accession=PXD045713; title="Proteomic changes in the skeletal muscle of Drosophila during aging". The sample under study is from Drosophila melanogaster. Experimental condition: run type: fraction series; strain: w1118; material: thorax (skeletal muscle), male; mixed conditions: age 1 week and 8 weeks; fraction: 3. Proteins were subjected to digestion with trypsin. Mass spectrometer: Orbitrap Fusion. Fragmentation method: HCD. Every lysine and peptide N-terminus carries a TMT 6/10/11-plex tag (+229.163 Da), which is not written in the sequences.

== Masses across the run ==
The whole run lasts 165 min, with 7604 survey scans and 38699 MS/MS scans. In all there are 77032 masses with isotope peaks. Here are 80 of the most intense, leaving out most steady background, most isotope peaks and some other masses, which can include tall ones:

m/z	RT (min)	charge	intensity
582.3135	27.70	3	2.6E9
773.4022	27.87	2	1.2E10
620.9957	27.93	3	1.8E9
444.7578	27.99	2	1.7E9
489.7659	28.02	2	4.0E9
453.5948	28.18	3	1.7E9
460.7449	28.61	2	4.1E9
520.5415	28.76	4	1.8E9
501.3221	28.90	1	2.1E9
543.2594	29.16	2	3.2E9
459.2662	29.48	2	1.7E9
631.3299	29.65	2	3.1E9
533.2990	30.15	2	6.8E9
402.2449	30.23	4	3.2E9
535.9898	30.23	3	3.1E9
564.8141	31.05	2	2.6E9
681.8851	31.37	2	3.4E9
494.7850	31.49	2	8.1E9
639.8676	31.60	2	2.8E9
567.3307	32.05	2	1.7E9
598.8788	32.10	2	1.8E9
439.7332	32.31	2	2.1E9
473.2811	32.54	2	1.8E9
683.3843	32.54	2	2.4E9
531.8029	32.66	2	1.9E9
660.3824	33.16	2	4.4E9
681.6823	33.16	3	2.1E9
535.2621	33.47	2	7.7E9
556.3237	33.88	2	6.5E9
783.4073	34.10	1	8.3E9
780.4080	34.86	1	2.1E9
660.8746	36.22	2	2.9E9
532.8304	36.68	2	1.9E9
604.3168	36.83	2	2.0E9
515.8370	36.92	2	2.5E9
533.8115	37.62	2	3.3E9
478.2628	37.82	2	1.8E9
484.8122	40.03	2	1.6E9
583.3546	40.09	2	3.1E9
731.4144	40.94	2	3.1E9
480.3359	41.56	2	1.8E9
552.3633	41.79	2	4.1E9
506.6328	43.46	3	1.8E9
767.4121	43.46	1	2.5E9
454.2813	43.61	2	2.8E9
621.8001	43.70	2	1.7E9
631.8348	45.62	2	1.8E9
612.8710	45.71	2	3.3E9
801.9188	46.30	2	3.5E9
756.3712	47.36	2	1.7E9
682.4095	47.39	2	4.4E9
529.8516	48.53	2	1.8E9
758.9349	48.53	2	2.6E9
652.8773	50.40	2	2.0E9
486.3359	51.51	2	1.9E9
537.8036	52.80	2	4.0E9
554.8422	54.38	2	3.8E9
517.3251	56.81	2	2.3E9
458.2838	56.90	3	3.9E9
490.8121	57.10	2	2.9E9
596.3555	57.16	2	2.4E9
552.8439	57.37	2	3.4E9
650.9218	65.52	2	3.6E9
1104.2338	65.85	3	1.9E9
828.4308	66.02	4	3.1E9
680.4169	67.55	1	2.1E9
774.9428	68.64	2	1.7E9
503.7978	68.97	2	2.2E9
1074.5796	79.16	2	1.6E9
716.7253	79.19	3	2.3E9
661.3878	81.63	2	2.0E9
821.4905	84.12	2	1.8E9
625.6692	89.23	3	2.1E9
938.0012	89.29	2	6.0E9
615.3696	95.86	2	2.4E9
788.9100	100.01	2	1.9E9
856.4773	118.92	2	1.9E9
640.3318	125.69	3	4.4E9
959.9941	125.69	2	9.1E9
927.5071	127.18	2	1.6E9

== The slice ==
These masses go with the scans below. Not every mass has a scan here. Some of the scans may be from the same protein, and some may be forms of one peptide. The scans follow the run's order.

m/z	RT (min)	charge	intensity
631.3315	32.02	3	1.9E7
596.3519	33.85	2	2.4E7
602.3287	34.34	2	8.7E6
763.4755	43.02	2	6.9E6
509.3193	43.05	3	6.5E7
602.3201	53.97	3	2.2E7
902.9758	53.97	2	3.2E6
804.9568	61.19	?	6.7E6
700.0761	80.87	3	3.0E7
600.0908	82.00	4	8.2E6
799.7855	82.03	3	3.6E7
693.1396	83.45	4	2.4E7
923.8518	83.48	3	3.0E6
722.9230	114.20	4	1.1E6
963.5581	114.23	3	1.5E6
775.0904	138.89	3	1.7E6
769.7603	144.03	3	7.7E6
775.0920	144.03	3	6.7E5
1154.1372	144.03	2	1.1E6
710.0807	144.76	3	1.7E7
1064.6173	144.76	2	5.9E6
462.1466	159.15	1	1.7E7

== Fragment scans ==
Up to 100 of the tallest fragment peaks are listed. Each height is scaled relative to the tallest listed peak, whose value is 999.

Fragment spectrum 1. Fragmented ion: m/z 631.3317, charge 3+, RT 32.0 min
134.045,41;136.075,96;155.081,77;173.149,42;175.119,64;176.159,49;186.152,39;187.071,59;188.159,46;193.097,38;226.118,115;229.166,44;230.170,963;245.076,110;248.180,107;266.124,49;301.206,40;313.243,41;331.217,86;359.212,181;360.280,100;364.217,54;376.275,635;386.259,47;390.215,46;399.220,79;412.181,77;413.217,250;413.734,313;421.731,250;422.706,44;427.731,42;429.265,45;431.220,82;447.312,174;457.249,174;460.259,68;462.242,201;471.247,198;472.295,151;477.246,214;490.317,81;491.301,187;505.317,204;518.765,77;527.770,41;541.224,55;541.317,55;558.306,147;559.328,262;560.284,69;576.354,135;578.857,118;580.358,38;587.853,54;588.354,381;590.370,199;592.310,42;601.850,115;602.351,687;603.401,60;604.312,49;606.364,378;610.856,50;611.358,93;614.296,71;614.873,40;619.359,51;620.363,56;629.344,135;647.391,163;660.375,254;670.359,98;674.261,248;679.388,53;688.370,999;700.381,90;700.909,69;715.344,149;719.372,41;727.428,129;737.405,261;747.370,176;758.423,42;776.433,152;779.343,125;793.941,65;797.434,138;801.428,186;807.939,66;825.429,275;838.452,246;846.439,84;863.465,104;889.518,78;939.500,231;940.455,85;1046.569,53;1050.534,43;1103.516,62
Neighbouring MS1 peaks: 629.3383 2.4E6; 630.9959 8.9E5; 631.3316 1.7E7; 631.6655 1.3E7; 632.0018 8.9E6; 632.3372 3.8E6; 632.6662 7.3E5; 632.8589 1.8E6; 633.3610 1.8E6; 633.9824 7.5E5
Top candidate: ELSEHQTTMTEK (confidence 0.99)
Source protein: Muscle-specific protein 300 kDa (Msp300, M9MRD1)
Annotation: 230.170 -> whole tag; 331.217 -> a1; 359.212 -> b1; 376.275 -> y1; 413.217 -> b5++; 472.295 -> b2; 477.246 -> b6++; 505.317 -> y2; 518.765 -> b7-H2O++; 527.770 -> b7++; 541.317 -> b3-H2O; 559.328 -> b3; 588.354 -> y3-H2O; 606.364 -> y3; 660.375 -> a4; 670.359 -> b4-H2O; 688.370 -> b4; 737.405 -> y4; 797.434 -> a5; 825.429 -> b5; 838.452 -> y5; 939.500 -> y6; 1050.534 -> y7-NH3

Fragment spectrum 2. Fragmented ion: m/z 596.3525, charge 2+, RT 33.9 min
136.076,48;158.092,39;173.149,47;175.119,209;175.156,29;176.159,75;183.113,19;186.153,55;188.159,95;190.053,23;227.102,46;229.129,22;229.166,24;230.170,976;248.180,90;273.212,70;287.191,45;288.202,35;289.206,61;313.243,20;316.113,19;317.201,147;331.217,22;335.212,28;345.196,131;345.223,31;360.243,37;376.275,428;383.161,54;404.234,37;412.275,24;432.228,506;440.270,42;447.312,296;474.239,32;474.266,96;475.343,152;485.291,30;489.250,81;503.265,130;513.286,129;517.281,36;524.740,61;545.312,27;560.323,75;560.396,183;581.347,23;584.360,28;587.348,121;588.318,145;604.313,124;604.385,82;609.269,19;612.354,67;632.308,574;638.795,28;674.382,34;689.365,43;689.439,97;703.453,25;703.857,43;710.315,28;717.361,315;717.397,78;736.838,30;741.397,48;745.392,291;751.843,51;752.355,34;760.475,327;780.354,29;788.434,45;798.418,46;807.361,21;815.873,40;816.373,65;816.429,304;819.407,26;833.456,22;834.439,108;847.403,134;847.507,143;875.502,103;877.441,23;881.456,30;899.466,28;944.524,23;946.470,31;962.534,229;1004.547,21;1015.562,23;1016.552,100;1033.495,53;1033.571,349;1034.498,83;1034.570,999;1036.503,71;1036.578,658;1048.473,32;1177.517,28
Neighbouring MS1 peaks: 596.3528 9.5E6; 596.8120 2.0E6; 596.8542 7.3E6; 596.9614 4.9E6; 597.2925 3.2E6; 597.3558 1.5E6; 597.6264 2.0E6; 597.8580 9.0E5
Top candidate: DSGVEVK (confidence 0.98)
Source protein: Muscle-specific protein 300 kDa (Msp300, M9MRD1)
Annotation: 230.170 -> whole tag; 317.201 -> a1; 345.196 -> b1; 376.275 -> y1; 404.234 -> a2; 432.228 -> b2; 475.343 -> y2; 489.250 -> b3; 560.323 -> a4; 587.348 -> precursor-H2O++; 588.318 -> b4; 604.385 -> y3; 689.365 -> a5; 703.453 -> y4; 717.361 -> b5; 760.475 -> y5; 788.434 -> a6; 798.418 -> b6-H2O; 816.429 -> b6; 847.507 -> y6

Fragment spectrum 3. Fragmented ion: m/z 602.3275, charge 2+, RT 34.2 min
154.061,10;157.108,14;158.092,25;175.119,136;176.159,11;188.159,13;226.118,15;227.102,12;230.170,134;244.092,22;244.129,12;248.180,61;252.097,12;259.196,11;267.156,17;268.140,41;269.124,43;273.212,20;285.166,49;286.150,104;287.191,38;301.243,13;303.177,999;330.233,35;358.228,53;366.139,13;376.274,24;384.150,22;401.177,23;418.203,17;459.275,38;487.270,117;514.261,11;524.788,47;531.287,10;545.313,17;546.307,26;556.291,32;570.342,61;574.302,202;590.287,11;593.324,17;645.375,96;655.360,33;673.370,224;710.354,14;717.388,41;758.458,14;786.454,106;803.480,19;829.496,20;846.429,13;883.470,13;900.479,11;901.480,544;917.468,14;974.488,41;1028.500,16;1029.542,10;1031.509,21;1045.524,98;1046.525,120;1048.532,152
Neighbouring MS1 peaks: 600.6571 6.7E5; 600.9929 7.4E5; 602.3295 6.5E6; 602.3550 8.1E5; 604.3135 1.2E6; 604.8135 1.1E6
Top candidate: GAESVLDQR (confidence 0.99)
Source protein: Muscle-specific protein 300 kDa (Msp300, M9MRD1)
Annotation: 157.108 -> y1-H2O; 158.092 -> y1-NH3; 175.119 -> y1; 230.170 -> whole tag; 244.092 -> int DQ; 259.196 -> a1; 285.166 -> y2-H2O; 286.150 -> y2-NH3; 287.191 -> b1; 303.177 -> y2; 330.233 -> a2; 358.228 -> b2; 401.177 -> y3-NH3; 418.203 -> y3; 459.275 -> a3; 487.270 -> b3; 514.261 -> y4-NH3; 531.287 -> y4; 546.307 -> a4; 556.291 -> b4-H2O; 574.302 -> b4; 593.324 -> precursor-H2O++; 645.375 -> a5; 655.360 -> b5-H2O; 673.370 -> b5; 717.388 -> y6; 758.458 -> a6; 786.454 -> b6; 846.429 -> y7; 883.470 -> b7-H2O; 901.480 -> b7; 917.468 -> y8; 1029.542 -> b8

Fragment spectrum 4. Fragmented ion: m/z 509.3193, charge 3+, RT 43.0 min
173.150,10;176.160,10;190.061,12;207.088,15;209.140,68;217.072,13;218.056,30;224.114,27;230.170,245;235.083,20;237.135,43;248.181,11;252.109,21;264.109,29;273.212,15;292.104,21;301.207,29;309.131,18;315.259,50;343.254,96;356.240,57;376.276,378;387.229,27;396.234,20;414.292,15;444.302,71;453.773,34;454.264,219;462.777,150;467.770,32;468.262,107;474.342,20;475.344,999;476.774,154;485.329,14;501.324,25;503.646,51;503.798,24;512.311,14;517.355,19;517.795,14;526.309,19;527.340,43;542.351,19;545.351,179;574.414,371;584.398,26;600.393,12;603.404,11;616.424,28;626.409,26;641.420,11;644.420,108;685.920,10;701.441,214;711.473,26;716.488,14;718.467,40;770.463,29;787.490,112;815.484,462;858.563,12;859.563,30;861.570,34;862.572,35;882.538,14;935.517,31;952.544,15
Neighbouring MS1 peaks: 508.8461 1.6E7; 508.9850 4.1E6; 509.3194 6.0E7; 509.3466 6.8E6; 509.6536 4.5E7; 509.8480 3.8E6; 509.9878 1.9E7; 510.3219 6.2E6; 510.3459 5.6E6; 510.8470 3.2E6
Top candidate: ITTVGNHVVK (confidence 0.99)
Source protein: Muscle-specific protein 300 kDa (Msp300, M9MRD1)
Annotation: 209.140 -> int HV-CO; 224.114 -> int NH-CO; 230.170 -> whole tag; 237.135 -> int HV; 252.109 -> int NH; 309.131 -> int GNH; 315.259 -> a1; 343.254 -> b1; 356.240 -> y4++; 376.276 -> y1; 444.302 -> b2; 467.770 -> b7-H2O++; 468.262 -> b7-NH3++; 475.344 -> y2; 476.774 -> b7++; 503.646 -> precursor-NH3+++; 517.355 -> a3; 517.795 -> b8-NH3++; 526.309 -> b8++; 527.340 -> b3-H2O; 545.351 -> b3; 574.414 -> y3; 616.424 -> a4; 626.409 -> b4-H2O; 644.420 -> b4; 701.441 -> b5; 711.473 -> y4; 787.490 -> a6; 815.484 -> b6; 882.538 -> y6; 935.517 -> b7-NH3; 952.544 -> b7

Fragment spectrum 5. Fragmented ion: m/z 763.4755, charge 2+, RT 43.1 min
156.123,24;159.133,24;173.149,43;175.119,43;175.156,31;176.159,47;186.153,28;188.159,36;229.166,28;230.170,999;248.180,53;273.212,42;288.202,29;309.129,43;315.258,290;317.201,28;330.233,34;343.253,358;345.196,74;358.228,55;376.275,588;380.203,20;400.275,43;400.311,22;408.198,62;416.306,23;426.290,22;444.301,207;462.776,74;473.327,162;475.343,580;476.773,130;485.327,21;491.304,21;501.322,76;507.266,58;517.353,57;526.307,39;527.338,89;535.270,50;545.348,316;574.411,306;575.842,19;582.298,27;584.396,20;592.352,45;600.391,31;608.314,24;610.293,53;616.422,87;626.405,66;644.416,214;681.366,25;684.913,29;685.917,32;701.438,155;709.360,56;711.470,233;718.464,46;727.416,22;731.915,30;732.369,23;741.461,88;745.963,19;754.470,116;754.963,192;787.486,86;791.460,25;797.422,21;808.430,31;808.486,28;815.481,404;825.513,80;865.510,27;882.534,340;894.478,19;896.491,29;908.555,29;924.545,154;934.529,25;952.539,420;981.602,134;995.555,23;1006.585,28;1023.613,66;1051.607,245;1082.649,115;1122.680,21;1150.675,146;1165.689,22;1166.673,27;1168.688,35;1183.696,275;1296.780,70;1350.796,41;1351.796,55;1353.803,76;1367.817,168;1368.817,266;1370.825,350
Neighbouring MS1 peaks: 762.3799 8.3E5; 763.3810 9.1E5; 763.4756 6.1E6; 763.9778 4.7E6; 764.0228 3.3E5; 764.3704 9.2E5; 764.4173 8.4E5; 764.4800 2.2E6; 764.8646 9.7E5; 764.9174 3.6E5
The same neutral mass as scan 4, in a different charge state and at about the same time. The peaks in common include scan 4's b7, b7++, b8++, y1, y2, y3, y4 and y6.
Top candidate: ITTVGNHVVK (confidence 0.99)
Source protein: Muscle-specific protein 300 kDa (Msp300, M9MRD1)
Annotation: 230.170 -> whole tag; 309.129 -> int GNH; 315.258 -> a1; 343.253 -> b1; 376.275 -> y1; 408.198 -> int VGNH; 416.306 -> a2; 426.290 -> b2-H2O; 444.301 -> b2; 475.343 -> y2; 476.773 -> b7++; 491.304 -> y7++; 517.353 -> a3; 526.307 -> b8++; 527.338 -> b3-H2O; 545.348 -> b3; 574.411 -> y3; 575.842 -> b9++; 592.352 -> y9++; 616.422 -> a4; 626.405 -> b4-H2O; 644.416 -> b4; 701.438 -> b5; 711.470 -> y4; 754.470 -> precursor-H2O++; 754.963 -> precursor-NH3++; 787.486 -> a6; 808.486 -> y5-NH3; 815.481 -> b6; 825.513 -> y5; 865.510 -> y6-NH3; 882.534 -> y6; 924.545 -> a7; 934.529 -> b7-H2O; 952.539 -> b7; 981.602 -> y7; 1023.613 -> a8; 1051.607 -> b8; 1082.649 -> y8; 1122.680 -> a9; 1150.675 -> b9; 1165.689 -> y9-H2O; 1166.673 -> y9-NH3; 1183.696 -> y9

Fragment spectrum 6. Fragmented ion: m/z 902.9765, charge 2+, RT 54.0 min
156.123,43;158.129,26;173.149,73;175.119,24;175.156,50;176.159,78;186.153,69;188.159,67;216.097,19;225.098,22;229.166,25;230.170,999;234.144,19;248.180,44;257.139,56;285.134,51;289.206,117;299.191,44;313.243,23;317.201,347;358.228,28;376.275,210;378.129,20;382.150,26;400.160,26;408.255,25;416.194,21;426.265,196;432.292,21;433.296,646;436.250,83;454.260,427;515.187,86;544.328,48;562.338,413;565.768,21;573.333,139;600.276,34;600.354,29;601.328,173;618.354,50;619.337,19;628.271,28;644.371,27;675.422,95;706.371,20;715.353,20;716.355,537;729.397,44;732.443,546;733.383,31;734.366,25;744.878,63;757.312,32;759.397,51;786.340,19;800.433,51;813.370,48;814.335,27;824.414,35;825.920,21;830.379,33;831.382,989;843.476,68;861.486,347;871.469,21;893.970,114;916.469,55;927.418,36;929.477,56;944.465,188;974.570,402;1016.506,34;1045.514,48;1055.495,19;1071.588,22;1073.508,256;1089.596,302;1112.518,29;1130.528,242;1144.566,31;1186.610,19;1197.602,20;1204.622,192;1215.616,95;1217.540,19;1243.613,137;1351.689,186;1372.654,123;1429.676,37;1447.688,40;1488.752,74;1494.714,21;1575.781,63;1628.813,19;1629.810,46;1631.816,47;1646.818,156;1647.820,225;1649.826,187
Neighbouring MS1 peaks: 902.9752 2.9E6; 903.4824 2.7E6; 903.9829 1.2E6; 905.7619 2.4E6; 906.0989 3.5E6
Top candidate: SHFDDIEGIEGK (confidence 0.99)
Source protein: Muscle-specific protein 300 kDa (Msp300, M9MRD1)
Annotation: 230.170 -> whole tag; 257.139 -> int HF-CO; 285.134 -> int HF; 289.206 -> a1; 317.201 -> b1; 376.275 -> y1; 378.129 -> int FDD; 400.160 -> int HFD; 426.265 -> a2; 433.296 -> y2; 436.250 -> b2-H2O; 454.260 -> b2; 515.187 -> int HFDD; 544.328 -> y3-H2O; 562.338 -> y3; 565.768 -> b8++; 573.333 -> a3; 601.328 -> b3; 675.422 -> y4; 716.355 -> b4; 732.443 -> y5; 744.878 -> y11++; 813.370 -> b5-H2O; 831.382 -> b5; 843.476 -> y6-H2O; 861.486 -> y6; 893.970 -> precursor-H2O++; 916.469 -> a6; 944.465 -> b6; 974.570 -> y7; 1045.514 -> a7; 1055.495 -> b7-H2O; 1071.588 -> y8-H2O; 1073.508 -> b7; 1089.596 -> y8; 1112.518 -> b8-H2O; 1130.528 -> b8; 1186.610 -> y9-H2O; 1204.622 -> y9; 1215.616 -> a9; 1243.613 -> b9; 1351.689 -> y10; 1372.654 -> b10; 1429.676 -> b11; 1488.752 -> y11

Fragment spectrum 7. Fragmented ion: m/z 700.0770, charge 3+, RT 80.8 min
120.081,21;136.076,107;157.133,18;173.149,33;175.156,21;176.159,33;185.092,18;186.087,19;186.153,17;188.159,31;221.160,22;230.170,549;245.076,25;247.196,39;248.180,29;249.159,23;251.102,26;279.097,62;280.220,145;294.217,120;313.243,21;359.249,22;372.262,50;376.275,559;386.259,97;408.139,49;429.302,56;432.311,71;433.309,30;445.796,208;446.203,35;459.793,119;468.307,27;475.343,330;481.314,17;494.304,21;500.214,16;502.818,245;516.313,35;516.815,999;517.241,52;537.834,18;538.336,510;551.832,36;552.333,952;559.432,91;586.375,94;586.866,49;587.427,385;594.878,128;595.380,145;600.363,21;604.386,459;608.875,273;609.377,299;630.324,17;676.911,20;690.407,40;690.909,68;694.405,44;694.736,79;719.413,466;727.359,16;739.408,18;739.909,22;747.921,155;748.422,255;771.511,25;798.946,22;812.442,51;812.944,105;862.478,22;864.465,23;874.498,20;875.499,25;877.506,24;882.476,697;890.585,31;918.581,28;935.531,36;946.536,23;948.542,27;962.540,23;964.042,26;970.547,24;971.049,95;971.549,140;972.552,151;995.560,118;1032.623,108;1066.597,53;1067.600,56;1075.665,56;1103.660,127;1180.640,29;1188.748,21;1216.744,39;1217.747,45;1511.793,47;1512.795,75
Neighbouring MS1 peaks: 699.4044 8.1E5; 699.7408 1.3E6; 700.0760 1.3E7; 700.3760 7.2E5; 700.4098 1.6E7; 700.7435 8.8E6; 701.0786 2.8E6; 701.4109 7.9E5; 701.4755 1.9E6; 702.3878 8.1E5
Top candidate: KPSFNAIYDEVK (confidence 0.99)
Source protein: Muscle-specific protein 300 kDa (Msp300, M9MRD1)
Annotation: 120.081 -> immonium F; 136.076 -> immonium Y; 185.092 -> int PS; 186.087 -> int NA; 230.170 -> whole tag; 245.076 -> int DE; 251.102 -> int YD-CO; 279.097 -> int YD; 294.217 -> b1++; 359.249 -> y1-NH3; 376.275 -> y1; 386.259 -> b3++; 408.139 -> int YDE; 446.203 -> int PSFN; 459.793 -> b4++; 475.343 -> y2; 516.815 -> b5++; 517.241 -> int PSFNA; 552.333 -> b6++; 559.432 -> a1; 586.375 -> y3-H2O; 587.427 -> b1; 600.363 -> b7-NH3++; 604.386 -> y3; 608.875 -> b7++; 609.377 -> b7++ M+1; 630.324 -> int PSFNAI; 690.407 -> b8++; 694.405 -> precursor-NH3+++; 694.736 -> precursor-NH3+++ M+1; 719.413 -> y4; 739.408 -> b9-NH3++; 739.909 -> b9-NH3++ M+1; 747.921 -> b9++; 748.422 -> b9++ M+1; 771.511 -> b3; 812.442 -> b10++; 864.465 -> y5-H2O; 882.476 -> y5; 890.585 -> a4; 918.581 -> b4; 995.560 -> y6; 1032.623 -> b5; 1066.597 -> y7; 1067.600 -> y7 M+1; 1075.665 -> a6; 1103.660 -> b6; 1180.640 -> y8; 1188.748 -> a7; 1216.744 -> b7; 1217.747 -> b7 M+1; 1511.793 -> y11; 1512.795 -> y11 M+1

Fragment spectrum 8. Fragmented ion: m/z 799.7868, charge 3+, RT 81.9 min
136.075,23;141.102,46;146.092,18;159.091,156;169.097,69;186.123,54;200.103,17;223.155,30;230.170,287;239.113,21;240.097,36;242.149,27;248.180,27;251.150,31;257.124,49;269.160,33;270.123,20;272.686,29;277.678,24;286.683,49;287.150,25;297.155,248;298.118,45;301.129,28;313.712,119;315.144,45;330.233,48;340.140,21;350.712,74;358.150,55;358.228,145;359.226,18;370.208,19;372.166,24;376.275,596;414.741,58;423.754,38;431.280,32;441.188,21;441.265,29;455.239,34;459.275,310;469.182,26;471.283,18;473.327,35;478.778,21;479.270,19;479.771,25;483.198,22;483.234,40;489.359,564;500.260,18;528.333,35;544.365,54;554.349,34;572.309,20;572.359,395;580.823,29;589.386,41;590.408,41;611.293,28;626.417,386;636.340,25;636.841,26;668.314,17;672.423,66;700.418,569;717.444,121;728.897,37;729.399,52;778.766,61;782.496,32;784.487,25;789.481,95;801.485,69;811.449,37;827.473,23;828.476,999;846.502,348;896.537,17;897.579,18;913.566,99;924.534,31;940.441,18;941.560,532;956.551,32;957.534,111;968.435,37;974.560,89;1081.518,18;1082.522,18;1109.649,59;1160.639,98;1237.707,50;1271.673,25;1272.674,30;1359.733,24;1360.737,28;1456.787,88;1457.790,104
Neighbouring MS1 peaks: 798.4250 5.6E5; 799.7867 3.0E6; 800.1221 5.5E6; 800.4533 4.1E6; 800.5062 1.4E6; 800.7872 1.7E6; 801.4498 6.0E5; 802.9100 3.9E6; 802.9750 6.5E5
Top candidate: QTLQQIPAQWQGYHLK (confidence 0.99)
Source protein: Muscle-specific protein 300 kDa (Msp300, M9MRD1)
Annotation: 136.075 -> immonium Y; 141.102 -> int PA-CO; 159.091 -> immonium W; 169.097 -> int PA; 200.103 -> int AQ; 223.155 -> int HL-CO; 230.170 -> whole tag; 242.149 -> int LQ; 251.150 -> int HL; 257.124 -> int QQ; 287.150 -> int QW-CO; 297.155 -> int PAQ; 301.129 -> int YH; 313.712 -> y3++; 315.144 -> int QW; 330.233 -> a1; 358.150 -> int GYH; 358.228 -> b1; 370.208 -> int LQQ; 372.166 -> int WQG; 376.275 -> y1; 423.754 -> y5++; 431.280 -> a2; 441.265 -> b2-H2O; 459.275 -> b2; 479.270 -> y6-NH3++; 483.234 -> int PAQW; 489.359 -> y2; 544.365 -> a3; 554.349 -> b3-H2O; 572.309 -> y7-NH3++; 572.359 -> b3; 580.823 -> y7++; 611.293 -> int PAQWQ; 626.417 -> y3; 636.340 -> y8-NH3++; 636.841 -> y8-NH3++ M+1; 668.314 -> int PAQWQG; 672.423 -> a4; 700.418 -> b4; 728.897 -> y10++; 729.399 -> y10++ M+1; 789.481 -> y4; 811.449 -> b5-NH3; 828.476 -> b5; 846.502 -> y5; 913.566 -> a6; 924.534 -> b6-NH3; 941.560 -> b6; 957.534 -> y6-NH3; 974.560 -> y6; 1109.649 -> b8; 1160.639 -> y7; 1237.707 -> b9; 1271.673 -> y8-NH3; 1272.674 -> y8-NH3 M+1; 1359.733 -> y9; 1360.737 -> y9 M+1; 1456.787 -> y10; 1457.790 -> y10 M+1

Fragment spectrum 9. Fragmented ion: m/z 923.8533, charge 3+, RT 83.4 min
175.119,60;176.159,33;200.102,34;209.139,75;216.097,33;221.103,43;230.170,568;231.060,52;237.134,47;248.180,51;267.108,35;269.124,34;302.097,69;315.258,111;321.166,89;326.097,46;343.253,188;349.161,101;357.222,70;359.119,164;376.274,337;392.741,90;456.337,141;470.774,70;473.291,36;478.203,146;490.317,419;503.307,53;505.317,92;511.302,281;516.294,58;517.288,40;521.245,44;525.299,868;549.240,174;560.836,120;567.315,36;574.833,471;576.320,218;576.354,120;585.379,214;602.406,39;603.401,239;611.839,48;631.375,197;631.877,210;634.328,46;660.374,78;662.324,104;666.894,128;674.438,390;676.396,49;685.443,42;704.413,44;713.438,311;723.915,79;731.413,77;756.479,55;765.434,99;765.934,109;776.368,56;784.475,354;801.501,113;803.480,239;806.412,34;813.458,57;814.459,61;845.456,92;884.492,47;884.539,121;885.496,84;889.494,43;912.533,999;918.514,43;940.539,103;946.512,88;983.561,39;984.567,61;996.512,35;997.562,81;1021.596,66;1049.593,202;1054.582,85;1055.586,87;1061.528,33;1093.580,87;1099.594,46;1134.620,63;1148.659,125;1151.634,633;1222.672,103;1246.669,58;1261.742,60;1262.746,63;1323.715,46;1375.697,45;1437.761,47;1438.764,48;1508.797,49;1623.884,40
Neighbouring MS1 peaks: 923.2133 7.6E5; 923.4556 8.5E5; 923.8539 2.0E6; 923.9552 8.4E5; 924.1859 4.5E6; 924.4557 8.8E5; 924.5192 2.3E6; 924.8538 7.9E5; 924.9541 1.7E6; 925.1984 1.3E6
Top candidate: ILEQAQHVLANTAPGGHEAINK (confidence 0.99)
Source protein: Muscle-specific protein 300 kDa (Msp300, M9MRD1)
Annotation: 200.102 -> int QA; 209.139 -> int HV-CO; 216.097 -> int NT; 230.170 -> whole tag; 237.134 -> int HV; 267.108 -> int HE; 315.258 -> a1; 343.253 -> b1; 349.161 -> int PGGH; 376.274 -> y1; 456.337 -> b2; 470.774 -> y6++; 473.291 -> y2-NH3; 478.203 -> int PGGHE; 490.317 -> y2; 516.294 -> b7-H2O++; 525.299 -> b7++; 549.240 -> int PGGHEA; 567.315 -> y9-H2O++; 574.833 -> b8++; 576.320 -> y9++; 585.379 -> b3; 603.401 -> y3; 611.839 -> y10++; 631.375 -> b9++; 631.877 -> b9++ M+1; 666.894 -> b10++; 674.438 -> y4; 685.443 -> a4; 713.438 -> b4; 723.915 -> b11++; 756.479 -> a5; 765.434 -> b12-H2O++; 765.934 -> b12-H2O++ M+1; 784.475 -> b5; 803.480 -> y5; 884.539 -> a6; 912.533 -> b6; 940.539 -> y6; 997.562 -> y7; 1021.596 -> a7; 1049.593 -> b7; 1054.582 -> y8; 1055.586 -> y8 M+1; 1148.659 -> b8; 1151.634 -> y9; 1222.672 -> y10; 1261.742 -> b9; 1262.746 -> b9 M+1; 1323.715 -> y11; 1437.761 -> y12; 1438.764 -> y12 M+1; 1508.797 -> y13

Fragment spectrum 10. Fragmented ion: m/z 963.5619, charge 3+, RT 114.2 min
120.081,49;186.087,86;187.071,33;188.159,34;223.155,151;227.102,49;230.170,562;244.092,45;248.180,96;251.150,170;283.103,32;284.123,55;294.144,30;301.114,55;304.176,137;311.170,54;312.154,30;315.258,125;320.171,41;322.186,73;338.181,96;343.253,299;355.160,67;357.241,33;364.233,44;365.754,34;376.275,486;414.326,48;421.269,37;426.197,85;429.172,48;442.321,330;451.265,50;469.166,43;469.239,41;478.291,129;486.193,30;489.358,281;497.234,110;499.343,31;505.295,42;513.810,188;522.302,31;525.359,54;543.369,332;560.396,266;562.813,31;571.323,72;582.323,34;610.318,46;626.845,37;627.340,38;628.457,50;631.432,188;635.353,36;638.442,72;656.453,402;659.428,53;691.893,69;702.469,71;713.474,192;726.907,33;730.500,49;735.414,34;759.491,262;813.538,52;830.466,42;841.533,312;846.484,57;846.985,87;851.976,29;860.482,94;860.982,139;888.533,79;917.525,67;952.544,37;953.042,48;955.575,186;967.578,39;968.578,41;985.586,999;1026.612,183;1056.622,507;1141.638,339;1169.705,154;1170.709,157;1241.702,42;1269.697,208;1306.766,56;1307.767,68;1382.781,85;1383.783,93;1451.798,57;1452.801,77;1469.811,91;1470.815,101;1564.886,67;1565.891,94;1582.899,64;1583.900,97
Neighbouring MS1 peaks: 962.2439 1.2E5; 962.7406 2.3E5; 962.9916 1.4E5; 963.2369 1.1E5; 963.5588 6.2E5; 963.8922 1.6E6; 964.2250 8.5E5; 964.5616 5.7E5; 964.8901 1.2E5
Top candidate: LVTLGQNADQISLHLAPEGAAALK (confidence 0.99)
Source protein: Muscle-specific protein 300 kDa (Msp300, M9MRD1)
Annotation: 186.087 -> int GQ; 187.071 -> int AD; 223.155 -> int LH-CO; 227.102 -> int PE; 230.170 -> whole tag; 244.092 -> int DQ; 251.150 -> int LH; 284.123 -> int PEG; 301.114 -> int NAD; 315.258 -> a1; 320.171 -> int SLH-H2O; 322.186 -> int HLA; 338.181 -> int SLH; 343.253 -> b1; 355.160 -> int APEG; 364.233 -> int LHL; 376.275 -> y1; 414.326 -> a2; 426.197 -> int PEGAA; 429.172 -> int QNAD; 442.321 -> b2; 451.265 -> int ISLH; 489.358 -> y2; 497.234 -> int PEGAAA; 525.359 -> b3-H2O; 543.369 -> b3; 560.396 -> y3; 628.457 -> a4; 631.432 -> y4; 638.442 -> b4-H2O; 656.453 -> b4; 702.469 -> y5; 713.474 -> b5; 759.491 -> y6; 813.538 -> a6; 841.533 -> b6; 851.976 -> b14-NH3++; 860.482 -> b14++; 860.982 -> b14++ M+1; 888.533 -> y7; 952.544 -> b16++; 953.042 -> b16++ M+1; 955.575 -> b7; 967.578 -> y8-H2O; 968.578 -> y8-H2O M+1; 985.586 -> y8; 1026.612 -> b8; 1056.622 -> y9; 1141.638 -> b9; 1169.705 -> y10; 1170.709 -> y10 M+1; 1241.702 -> a10; 1269.697 -> b10; 1306.766 -> y11; 1307.767 -> y11 M+1; 1382.781 -> b11; 1383.783 -> b11 M+1; 1451.798 -> b12-H2O; 1452.801 -> b12-H2O M+1; 1469.811 -> b12; 1470.815 -> b12 M+1; 1564.886 -> b13-H2O; 1565.891 -> b13-H2O M+1; 1582.899 -> b13; 1583.900 -> b13 M+1

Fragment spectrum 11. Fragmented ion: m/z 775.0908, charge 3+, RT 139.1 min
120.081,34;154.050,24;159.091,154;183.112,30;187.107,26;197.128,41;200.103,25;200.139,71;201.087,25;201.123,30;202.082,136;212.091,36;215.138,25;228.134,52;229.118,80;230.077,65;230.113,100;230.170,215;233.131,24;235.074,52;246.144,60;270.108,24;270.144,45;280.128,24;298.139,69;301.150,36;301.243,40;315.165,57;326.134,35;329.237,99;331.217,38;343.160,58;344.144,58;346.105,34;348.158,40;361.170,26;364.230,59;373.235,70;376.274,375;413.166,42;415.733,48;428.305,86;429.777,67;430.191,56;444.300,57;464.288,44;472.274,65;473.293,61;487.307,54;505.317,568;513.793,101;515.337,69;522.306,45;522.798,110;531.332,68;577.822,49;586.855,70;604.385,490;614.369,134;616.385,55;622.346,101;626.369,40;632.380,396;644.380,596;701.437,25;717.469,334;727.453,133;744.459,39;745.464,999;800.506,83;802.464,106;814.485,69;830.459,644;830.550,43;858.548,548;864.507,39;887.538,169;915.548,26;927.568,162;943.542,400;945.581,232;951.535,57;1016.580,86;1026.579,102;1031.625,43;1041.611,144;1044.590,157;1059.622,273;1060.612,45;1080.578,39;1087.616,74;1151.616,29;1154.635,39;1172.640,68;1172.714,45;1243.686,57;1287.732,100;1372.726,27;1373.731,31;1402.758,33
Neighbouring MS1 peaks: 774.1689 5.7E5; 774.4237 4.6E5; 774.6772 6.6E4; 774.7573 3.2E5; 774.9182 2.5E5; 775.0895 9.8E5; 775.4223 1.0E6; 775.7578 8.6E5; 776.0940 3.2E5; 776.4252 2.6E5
Top candidate: VVSEWLTQAESM[Oxidation]LVEK (confidence 0.99)
Source protein: Muscle-specific protein 300 kDa (Msp300, M9MRD1)
Annotation: 159.091 -> immonium W; 230.170 -> whole tag; 301.150 -> int TQA; 301.243 -> a1; 329.237 -> b1; 348.158 -> int SM[Oxidation]L; 376.274 -> y1; 428.305 -> b2; 430.191 -> int TQAE; 487.307 -> y2-H2O; 505.317 -> y2; 515.337 -> b3; 604.385 -> y3; 616.385 -> a4; 626.369 -> b4-H2O; 644.380 -> b4; 717.469 -> y4; 800.506 -> y5-CH4SO; 802.464 -> a5; 830.459 -> b5; 864.507 -> y5; 887.538 -> y6-CH4SO; 915.548 -> a6; 943.542 -> b6; 951.535 -> y6; 1016.580 -> y7-CH4SO; 1026.579 -> b7-H2O; 1044.590 -> b7; 1080.578 -> y7; 1087.616 -> y8-CH4SO; 1151.616 -> y8; 1154.635 -> b8-H2O; 1172.640 -> b8; 1243.686 -> b9; 1372.726 -> b10; 1373.731 -> b10 M+1

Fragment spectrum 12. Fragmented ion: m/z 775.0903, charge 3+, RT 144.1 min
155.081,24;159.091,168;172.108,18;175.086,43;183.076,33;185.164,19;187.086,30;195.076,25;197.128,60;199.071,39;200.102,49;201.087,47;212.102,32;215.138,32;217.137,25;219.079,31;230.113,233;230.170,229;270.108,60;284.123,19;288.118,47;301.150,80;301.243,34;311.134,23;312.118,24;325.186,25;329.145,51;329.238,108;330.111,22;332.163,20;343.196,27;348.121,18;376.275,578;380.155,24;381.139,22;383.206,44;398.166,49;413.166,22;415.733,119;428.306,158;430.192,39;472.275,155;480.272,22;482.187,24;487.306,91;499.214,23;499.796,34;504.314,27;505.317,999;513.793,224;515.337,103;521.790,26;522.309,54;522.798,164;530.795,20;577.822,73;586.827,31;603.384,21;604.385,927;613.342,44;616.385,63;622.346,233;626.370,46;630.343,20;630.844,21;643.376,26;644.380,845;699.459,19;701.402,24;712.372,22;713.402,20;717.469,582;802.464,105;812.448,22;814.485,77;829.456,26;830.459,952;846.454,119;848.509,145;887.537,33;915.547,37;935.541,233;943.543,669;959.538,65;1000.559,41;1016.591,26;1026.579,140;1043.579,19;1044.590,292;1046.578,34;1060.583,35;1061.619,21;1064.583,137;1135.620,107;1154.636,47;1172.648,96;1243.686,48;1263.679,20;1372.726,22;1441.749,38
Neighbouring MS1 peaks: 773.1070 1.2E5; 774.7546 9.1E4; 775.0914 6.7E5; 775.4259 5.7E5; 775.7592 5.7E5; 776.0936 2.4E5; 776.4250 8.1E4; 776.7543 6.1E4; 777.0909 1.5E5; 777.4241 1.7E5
The same precursor as scan 11, but 5 min later. Shared peaks include that scan's b7, b8, b9, b10, y1, y2, y3 and y4.
Top candidate: VVSEWLTQAESM[Oxidation]LVEK (confidence 0.99)
Source protein: Muscle-specific protein 300 kDa (Msp300, M9MRD1)
Annotation: 159.091 -> immonium W; 172.108 -> int QA-CO; 183.076 -> int AE-H2O; 197.128 -> int LT-H2O; 200.102 -> int QA; 201.087 -> int AE; 212.102 -> int TQ-H2O; 215.138 -> int LT; 230.113 -> int TQ; 230.170 -> whole tag; 270.108 -> int AES-H2O; 288.118 -> int AES; 301.150 -> int TQA; 301.243 -> a1; 311.134 -> int QAE-H2O; 325.186 -> int LTQ-H2O; 329.145 -> int QAE; 329.238 -> b1; 343.196 -> int LTQ; 376.275 -> y1; 428.306 -> b2; 430.192 -> int TQAE; 487.306 -> y2-H2O; 505.317 -> y2; 515.337 -> b3; 604.385 -> y3; 616.385 -> a4; 626.370 -> b4-H2O; 644.380 -> b4; 699.459 -> y4-H2O; 717.469 -> y4; 802.464 -> a5; 812.448 -> b5-H2O; 830.459 -> b5; 887.537 -> y6-CH4SO; 915.547 -> a6; 943.543 -> b6; 1016.591 -> a7; 1026.579 -> b7-H2O; 1044.590 -> b7; 1154.636 -> b8-H2O; 1172.648 -> b8; 1243.686 -> b9; 1372.726 -> b10; 1441.749 -> b11-H2O

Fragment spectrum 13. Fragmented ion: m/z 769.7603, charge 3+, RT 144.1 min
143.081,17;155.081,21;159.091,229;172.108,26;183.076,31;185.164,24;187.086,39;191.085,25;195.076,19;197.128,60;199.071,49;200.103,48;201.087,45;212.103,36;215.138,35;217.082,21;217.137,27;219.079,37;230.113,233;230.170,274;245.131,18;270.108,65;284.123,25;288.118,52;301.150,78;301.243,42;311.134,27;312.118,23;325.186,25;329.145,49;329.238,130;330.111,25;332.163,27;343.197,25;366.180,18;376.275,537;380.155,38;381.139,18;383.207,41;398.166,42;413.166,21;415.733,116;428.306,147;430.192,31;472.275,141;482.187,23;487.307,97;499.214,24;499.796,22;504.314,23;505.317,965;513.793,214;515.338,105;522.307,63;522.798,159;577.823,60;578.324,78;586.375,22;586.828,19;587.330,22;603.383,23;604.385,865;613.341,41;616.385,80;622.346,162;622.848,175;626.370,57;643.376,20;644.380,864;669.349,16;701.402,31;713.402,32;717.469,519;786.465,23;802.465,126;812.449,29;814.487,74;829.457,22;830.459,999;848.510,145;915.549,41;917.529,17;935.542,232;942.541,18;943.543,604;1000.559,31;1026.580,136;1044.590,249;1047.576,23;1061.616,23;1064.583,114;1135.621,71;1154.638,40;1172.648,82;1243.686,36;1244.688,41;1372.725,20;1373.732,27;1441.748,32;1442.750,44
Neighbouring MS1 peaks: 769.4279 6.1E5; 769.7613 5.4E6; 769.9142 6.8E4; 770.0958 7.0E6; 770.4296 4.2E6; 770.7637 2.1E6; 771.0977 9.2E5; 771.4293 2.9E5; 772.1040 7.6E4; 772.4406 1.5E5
Relative to scan 12, this peptide measures about 15.99 Da lighter. Recurring here: scan 12's b7, b8, b9, b10, y1, y2, y3 and y4.
Top candidate: VVSEWLTQAESMLVEK (confidence 0.99)
Source protein: Muscle-specific protein 300 kDa (Msp300, M9MRD1)
Annotation: 159.091 -> immonium W; 172.108 -> int QA-CO; 183.076 -> int AE-H2O; 191.085 -> int SM-CO; 197.128 -> int LT-H2O; 199.071 -> int SE-H2O; 200.103 -> int QA; 201.087 -> int AE; 212.103 -> int TQ-H2O; 215.138 -> int LT; 217.082 -> int SE; 217.137 -> int ML-CO; 219.079 -> int SM; 230.113 -> int TQ; 230.170 -> whole tag; 245.131 -> int ML; 270.108 -> int AES-H2O; 288.118 -> int AES; 301.150 -> int TQA; 301.243 -> a1; 311.134 -> int QAE-H2O; 325.186 -> int LTQ-H2O; 329.145 -> int QAE; 329.238 -> b1; 332.163 -> int SML; 343.197 -> int LTQ; 376.275 -> y1; 428.306 -> b2; 430.192 -> int TQAE; 487.307 -> y2-H2O; 505.317 -> y2; 515.338 -> b3; 586.375 -> y3-H2O; 604.385 -> y3; 616.385 -> a4; 626.370 -> b4-H2O; 644.380 -> b4; 717.469 -> y4; 802.465 -> a5; 812.449 -> b5-H2O; 830.459 -> b5; 848.510 -> y5; 915.549 -> a6; 917.529 -> y6-H2O; 935.542 -> y6; 943.543 -> b6; 1026.580 -> b7-H2O; 1044.590 -> b7; 1064.583 -> y7; 1135.621 -> y8; 1154.638 -> b8-H2O; 1172.648 -> b8; 1243.686 -> b9; 1244.688 -> b9 M+1; 1372.725 -> b10; 1373.732 -> b10 M+1; 1441.748 -> b11-H2O; 1442.750 -> b11-H2O M+1

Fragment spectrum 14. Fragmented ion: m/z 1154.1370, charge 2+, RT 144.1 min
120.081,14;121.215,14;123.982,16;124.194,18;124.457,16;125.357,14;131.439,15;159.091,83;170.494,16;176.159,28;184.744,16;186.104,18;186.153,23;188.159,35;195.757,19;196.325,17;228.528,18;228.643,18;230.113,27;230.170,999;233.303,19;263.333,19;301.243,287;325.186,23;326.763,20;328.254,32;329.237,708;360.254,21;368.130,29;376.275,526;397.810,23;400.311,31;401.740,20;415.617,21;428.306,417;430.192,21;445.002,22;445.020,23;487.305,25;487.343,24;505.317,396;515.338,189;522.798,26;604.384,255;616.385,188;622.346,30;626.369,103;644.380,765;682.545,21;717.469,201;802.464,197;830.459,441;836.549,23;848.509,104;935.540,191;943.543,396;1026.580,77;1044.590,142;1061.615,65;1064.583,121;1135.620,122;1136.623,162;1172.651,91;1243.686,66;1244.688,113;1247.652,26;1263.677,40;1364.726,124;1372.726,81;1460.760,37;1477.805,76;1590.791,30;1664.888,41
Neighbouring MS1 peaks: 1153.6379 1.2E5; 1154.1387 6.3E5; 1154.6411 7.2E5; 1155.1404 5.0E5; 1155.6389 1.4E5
Same neutral mass as scan 13, at another charge and at about the same time. Recurring here: that scan's y1, y2, y3, y4, y5, y6, y7 and y8.
Top candidate: VVSEWLTQAESMLVEK (confidence 0.99)
Source protein: Muscle-specific protein 300 kDa (Msp300, M9MRD1)
Annotation: 159.091 -> immonium W; 230.113 -> int TQ; 230.170 -> whole tag; 301.243 -> a1; 329.237 -> b1; 376.275 -> y1; 400.311 -> a2; 428.306 -> b2; 430.192 -> int TQAE; 487.305 -> y2-H2O; 487.343 -> a3; 505.317 -> y2; 515.338 -> b3; 604.384 -> y3; 616.385 -> a4; 626.369 -> b4-H2O; 644.380 -> b4; 717.469 -> y4; 802.464 -> a5; 830.459 -> b5; 848.509 -> y5; 935.540 -> y6; 943.543 -> b6; 1026.580 -> b7-H2O; 1044.590 -> b7; 1064.583 -> y7; 1135.620 -> y8; 1136.623 -> y8 M+1; 1172.651 -> b8; 1243.686 -> b9; 1263.677 -> y9; 1364.726 -> y10; 1372.726 -> b10; 1477.805 -> y11; 1590.791 -> b12

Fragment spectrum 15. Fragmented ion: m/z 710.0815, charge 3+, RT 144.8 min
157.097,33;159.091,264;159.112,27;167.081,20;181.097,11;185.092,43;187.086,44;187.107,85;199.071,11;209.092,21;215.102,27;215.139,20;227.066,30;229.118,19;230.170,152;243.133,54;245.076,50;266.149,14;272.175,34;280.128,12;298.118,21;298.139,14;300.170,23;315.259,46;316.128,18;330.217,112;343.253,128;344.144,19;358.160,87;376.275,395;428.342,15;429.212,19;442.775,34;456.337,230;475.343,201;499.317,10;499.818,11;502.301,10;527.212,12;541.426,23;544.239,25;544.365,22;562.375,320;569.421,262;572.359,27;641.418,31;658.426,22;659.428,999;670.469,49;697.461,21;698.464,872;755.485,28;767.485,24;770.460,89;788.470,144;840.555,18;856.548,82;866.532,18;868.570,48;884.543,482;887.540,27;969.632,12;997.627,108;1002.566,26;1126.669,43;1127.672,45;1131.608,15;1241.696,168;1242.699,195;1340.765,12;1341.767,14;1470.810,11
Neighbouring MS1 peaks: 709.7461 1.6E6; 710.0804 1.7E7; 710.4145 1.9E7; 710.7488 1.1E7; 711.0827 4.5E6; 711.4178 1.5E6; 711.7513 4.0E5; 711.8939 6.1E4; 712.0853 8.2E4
Top candidate: ILIEWLEDVEPSVK (confidence 0.99)
Source protein: Muscle-specific protein 300 kDa (Msp300, M9MRD1)
Annotation: 157.097 -> int PS-CO; 159.091 -> immonium W; 159.112 -> int SV-CO; 167.081 -> int PS-H2O; 185.092 -> int PS; 187.107 -> int SV; 215.102 -> int DV; 215.139 -> int IE-CO; 227.066 -> int ED-H2O; 229.118 -> int VE; 230.170 -> whole tag; 243.133 -> int IE; 245.076 -> int ED; 272.175 -> int WL-CO; 298.118 -> int EW-H2O; 300.170 -> int WL; 315.259 -> a1; 316.128 -> int EW; 330.217 -> y4++; 343.253 -> b1; 344.144 -> int EDV; 358.160 -> int LED; 376.275 -> y1; 428.342 -> a2; 429.212 -> int IEW; 456.337 -> b2; 475.343 -> y2; 541.426 -> a3; 544.239 -> int WLED; 544.365 -> y3-H2O; 562.375 -> y3; 569.421 -> b3; 641.418 -> y4-H2O; 659.428 -> y4; 670.469 -> a4; 698.464 -> b4; 770.460 -> y5-H2O; 788.470 -> y5; 856.548 -> a5; 866.532 -> b5-H2O; 884.543 -> b5; 887.540 -> y6; 969.632 -> a6; 997.627 -> b6; 1002.566 -> y7; 1126.669 -> b7; 1127.672 -> b7 M+1; 1131.608 -> y8; 1241.696 -> b8; 1242.699 -> b8 M+1; 1340.765 -> b9; 1341.767 -> b9 M+1

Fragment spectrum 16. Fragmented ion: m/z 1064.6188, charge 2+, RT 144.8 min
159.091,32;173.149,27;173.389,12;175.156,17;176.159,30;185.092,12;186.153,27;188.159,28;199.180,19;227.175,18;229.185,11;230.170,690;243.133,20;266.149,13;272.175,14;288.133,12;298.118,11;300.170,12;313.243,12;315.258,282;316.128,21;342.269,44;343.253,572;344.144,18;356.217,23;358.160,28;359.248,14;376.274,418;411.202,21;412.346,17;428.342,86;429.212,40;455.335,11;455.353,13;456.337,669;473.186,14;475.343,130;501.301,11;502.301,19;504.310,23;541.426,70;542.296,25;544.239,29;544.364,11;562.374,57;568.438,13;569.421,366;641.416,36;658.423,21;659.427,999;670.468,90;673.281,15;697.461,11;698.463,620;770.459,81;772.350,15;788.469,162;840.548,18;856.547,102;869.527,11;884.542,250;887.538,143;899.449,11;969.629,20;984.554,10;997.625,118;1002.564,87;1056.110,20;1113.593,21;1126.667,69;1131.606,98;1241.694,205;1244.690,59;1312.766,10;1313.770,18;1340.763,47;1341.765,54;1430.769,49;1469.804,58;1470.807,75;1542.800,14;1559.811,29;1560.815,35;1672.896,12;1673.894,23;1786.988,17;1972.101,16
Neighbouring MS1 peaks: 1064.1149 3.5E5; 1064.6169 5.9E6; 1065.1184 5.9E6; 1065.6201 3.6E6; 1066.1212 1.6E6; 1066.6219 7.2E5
The same neutral mass as scan 15, at another charge and at about the same time. Recurring here: scan 15's y1, y2, y3, y4, y5, y6, y7 and y8.
Top candidate: ILIEWLEDVEPSVK (confidence 0.99)
Source protein: Muscle-specific protein 300 kDa (Msp300, M9MRD1)
Annotation: 159.091 -> immonium W; 185.092 -> int PS; 199.180 -> int LI-CO; 227.175 -> int LI; 230.170 -> whole tag; 243.133 -> int IE; 272.175 -> int WL-CO; 288.133 -> int EW-CO; 298.118 -> int EW-H2O; 300.170 -> int WL; 315.258 -> a1; 316.128 -> int EW; 343.253 -> b1; 344.144 -> int EDV; 356.217 -> int LIE; 358.160 -> int LED; 359.248 -> y1-NH3; 376.274 -> y1; 411.202 -> int IEW-H2O; 428.342 -> a2; 429.212 -> int IEW; 456.337 -> b2; 473.186 -> int EDVE; 475.343 -> y2; 541.426 -> a3; 542.296 -> int LIEW; 544.239 -> int WLED; 544.364 -> y3-H2O; 562.374 -> y3; 569.421 -> b3; 641.416 -> y4-H2O; 659.427 -> y4; 670.468 -> a4; 698.463 -> b4; 770.459 -> y5-H2O; 788.469 -> y5; 856.547 -> a5; 869.527 -> y6-H2O; 884.542 -> b5; 887.538 -> y6; 969.629 -> a6; 984.554 -> y7-H2O; 997.625 -> b6; 1002.564 -> y7; 1056.110 -> precursor-NH3++; 1113.593 -> y8-H2O; 1126.667 -> b7; 1131.606 -> y8; 1241.694 -> b8; 1244.690 -> y9; 1312.766 -> a9; 1340.763 -> b9; 1341.765 -> b9 M+1; 1430.769 -> y10; 1469.804 -> b10; 1470.807 -> b10 M+1; 1559.811 -> y11; 1560.815 -> y11 M+1; 1672.896 -> y12; 1673.894 -> y12 M+1

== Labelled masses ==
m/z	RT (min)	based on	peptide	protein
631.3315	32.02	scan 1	ELSEHQTTMTEK	Msp300
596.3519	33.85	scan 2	DSGVEVK	Msp300
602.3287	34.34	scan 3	GAESVLDQR	Msp300
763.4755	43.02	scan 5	ITTVGNHVVK	Msp300
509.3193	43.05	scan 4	ITTVGNHVVK	Msp300
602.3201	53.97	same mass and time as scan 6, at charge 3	SHFDDIEGIEGK	Msp300
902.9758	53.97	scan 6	SHFDDIEGIEGK	Msp300
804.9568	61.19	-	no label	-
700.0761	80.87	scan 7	KPSFNAIYDEVK	Msp300
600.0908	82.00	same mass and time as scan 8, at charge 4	QTLQQIPAQWQGYHLK	Msp300
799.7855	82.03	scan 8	QTLQQIPAQWQGYHLK	Msp300
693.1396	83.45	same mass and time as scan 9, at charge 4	ILEQAQHVLANTAPGGHEAINK	Msp300
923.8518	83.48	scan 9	ILEQAQHVLANTAPGGHEAINK	Msp300
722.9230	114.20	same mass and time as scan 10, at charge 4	LVTLGQNADQISLHLAPEGAAALK	Msp300
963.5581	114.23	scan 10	LVTLGQNADQISLHLAPEGAAALK	Msp300
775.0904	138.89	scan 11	VVSEWLTQAESM[Oxidation]LVEK	Msp300
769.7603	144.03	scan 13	VVSEWLTQAESMLVEK	Msp300
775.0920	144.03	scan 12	VVSEWLTQAESM[Oxidation]LVEK	Msp300
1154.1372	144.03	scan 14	VVSEWLTQAESMLVEK	Msp300
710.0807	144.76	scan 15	ILIEWLEDVEPSVK	Msp300
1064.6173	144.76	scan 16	ILIEWLEDVEPSVK	Msp300
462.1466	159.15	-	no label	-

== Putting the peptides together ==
- Scans 1, 2, 3, 4, 5, 6, 7, 8, 9, 10, 11, 12, 13, 14, 15 and 16: 11 peptides of Muscle-specific protein 300 kDa (Msp300, M9MRD1). These scans cover residues 794-800, 1306-1314, 1518-1533, 1703-1718, 2304-2327, 2408-2419, 3420-3429, 3947-3958, 4983-5004, 5057-5068 and 5910-5923 of its 12345 residues.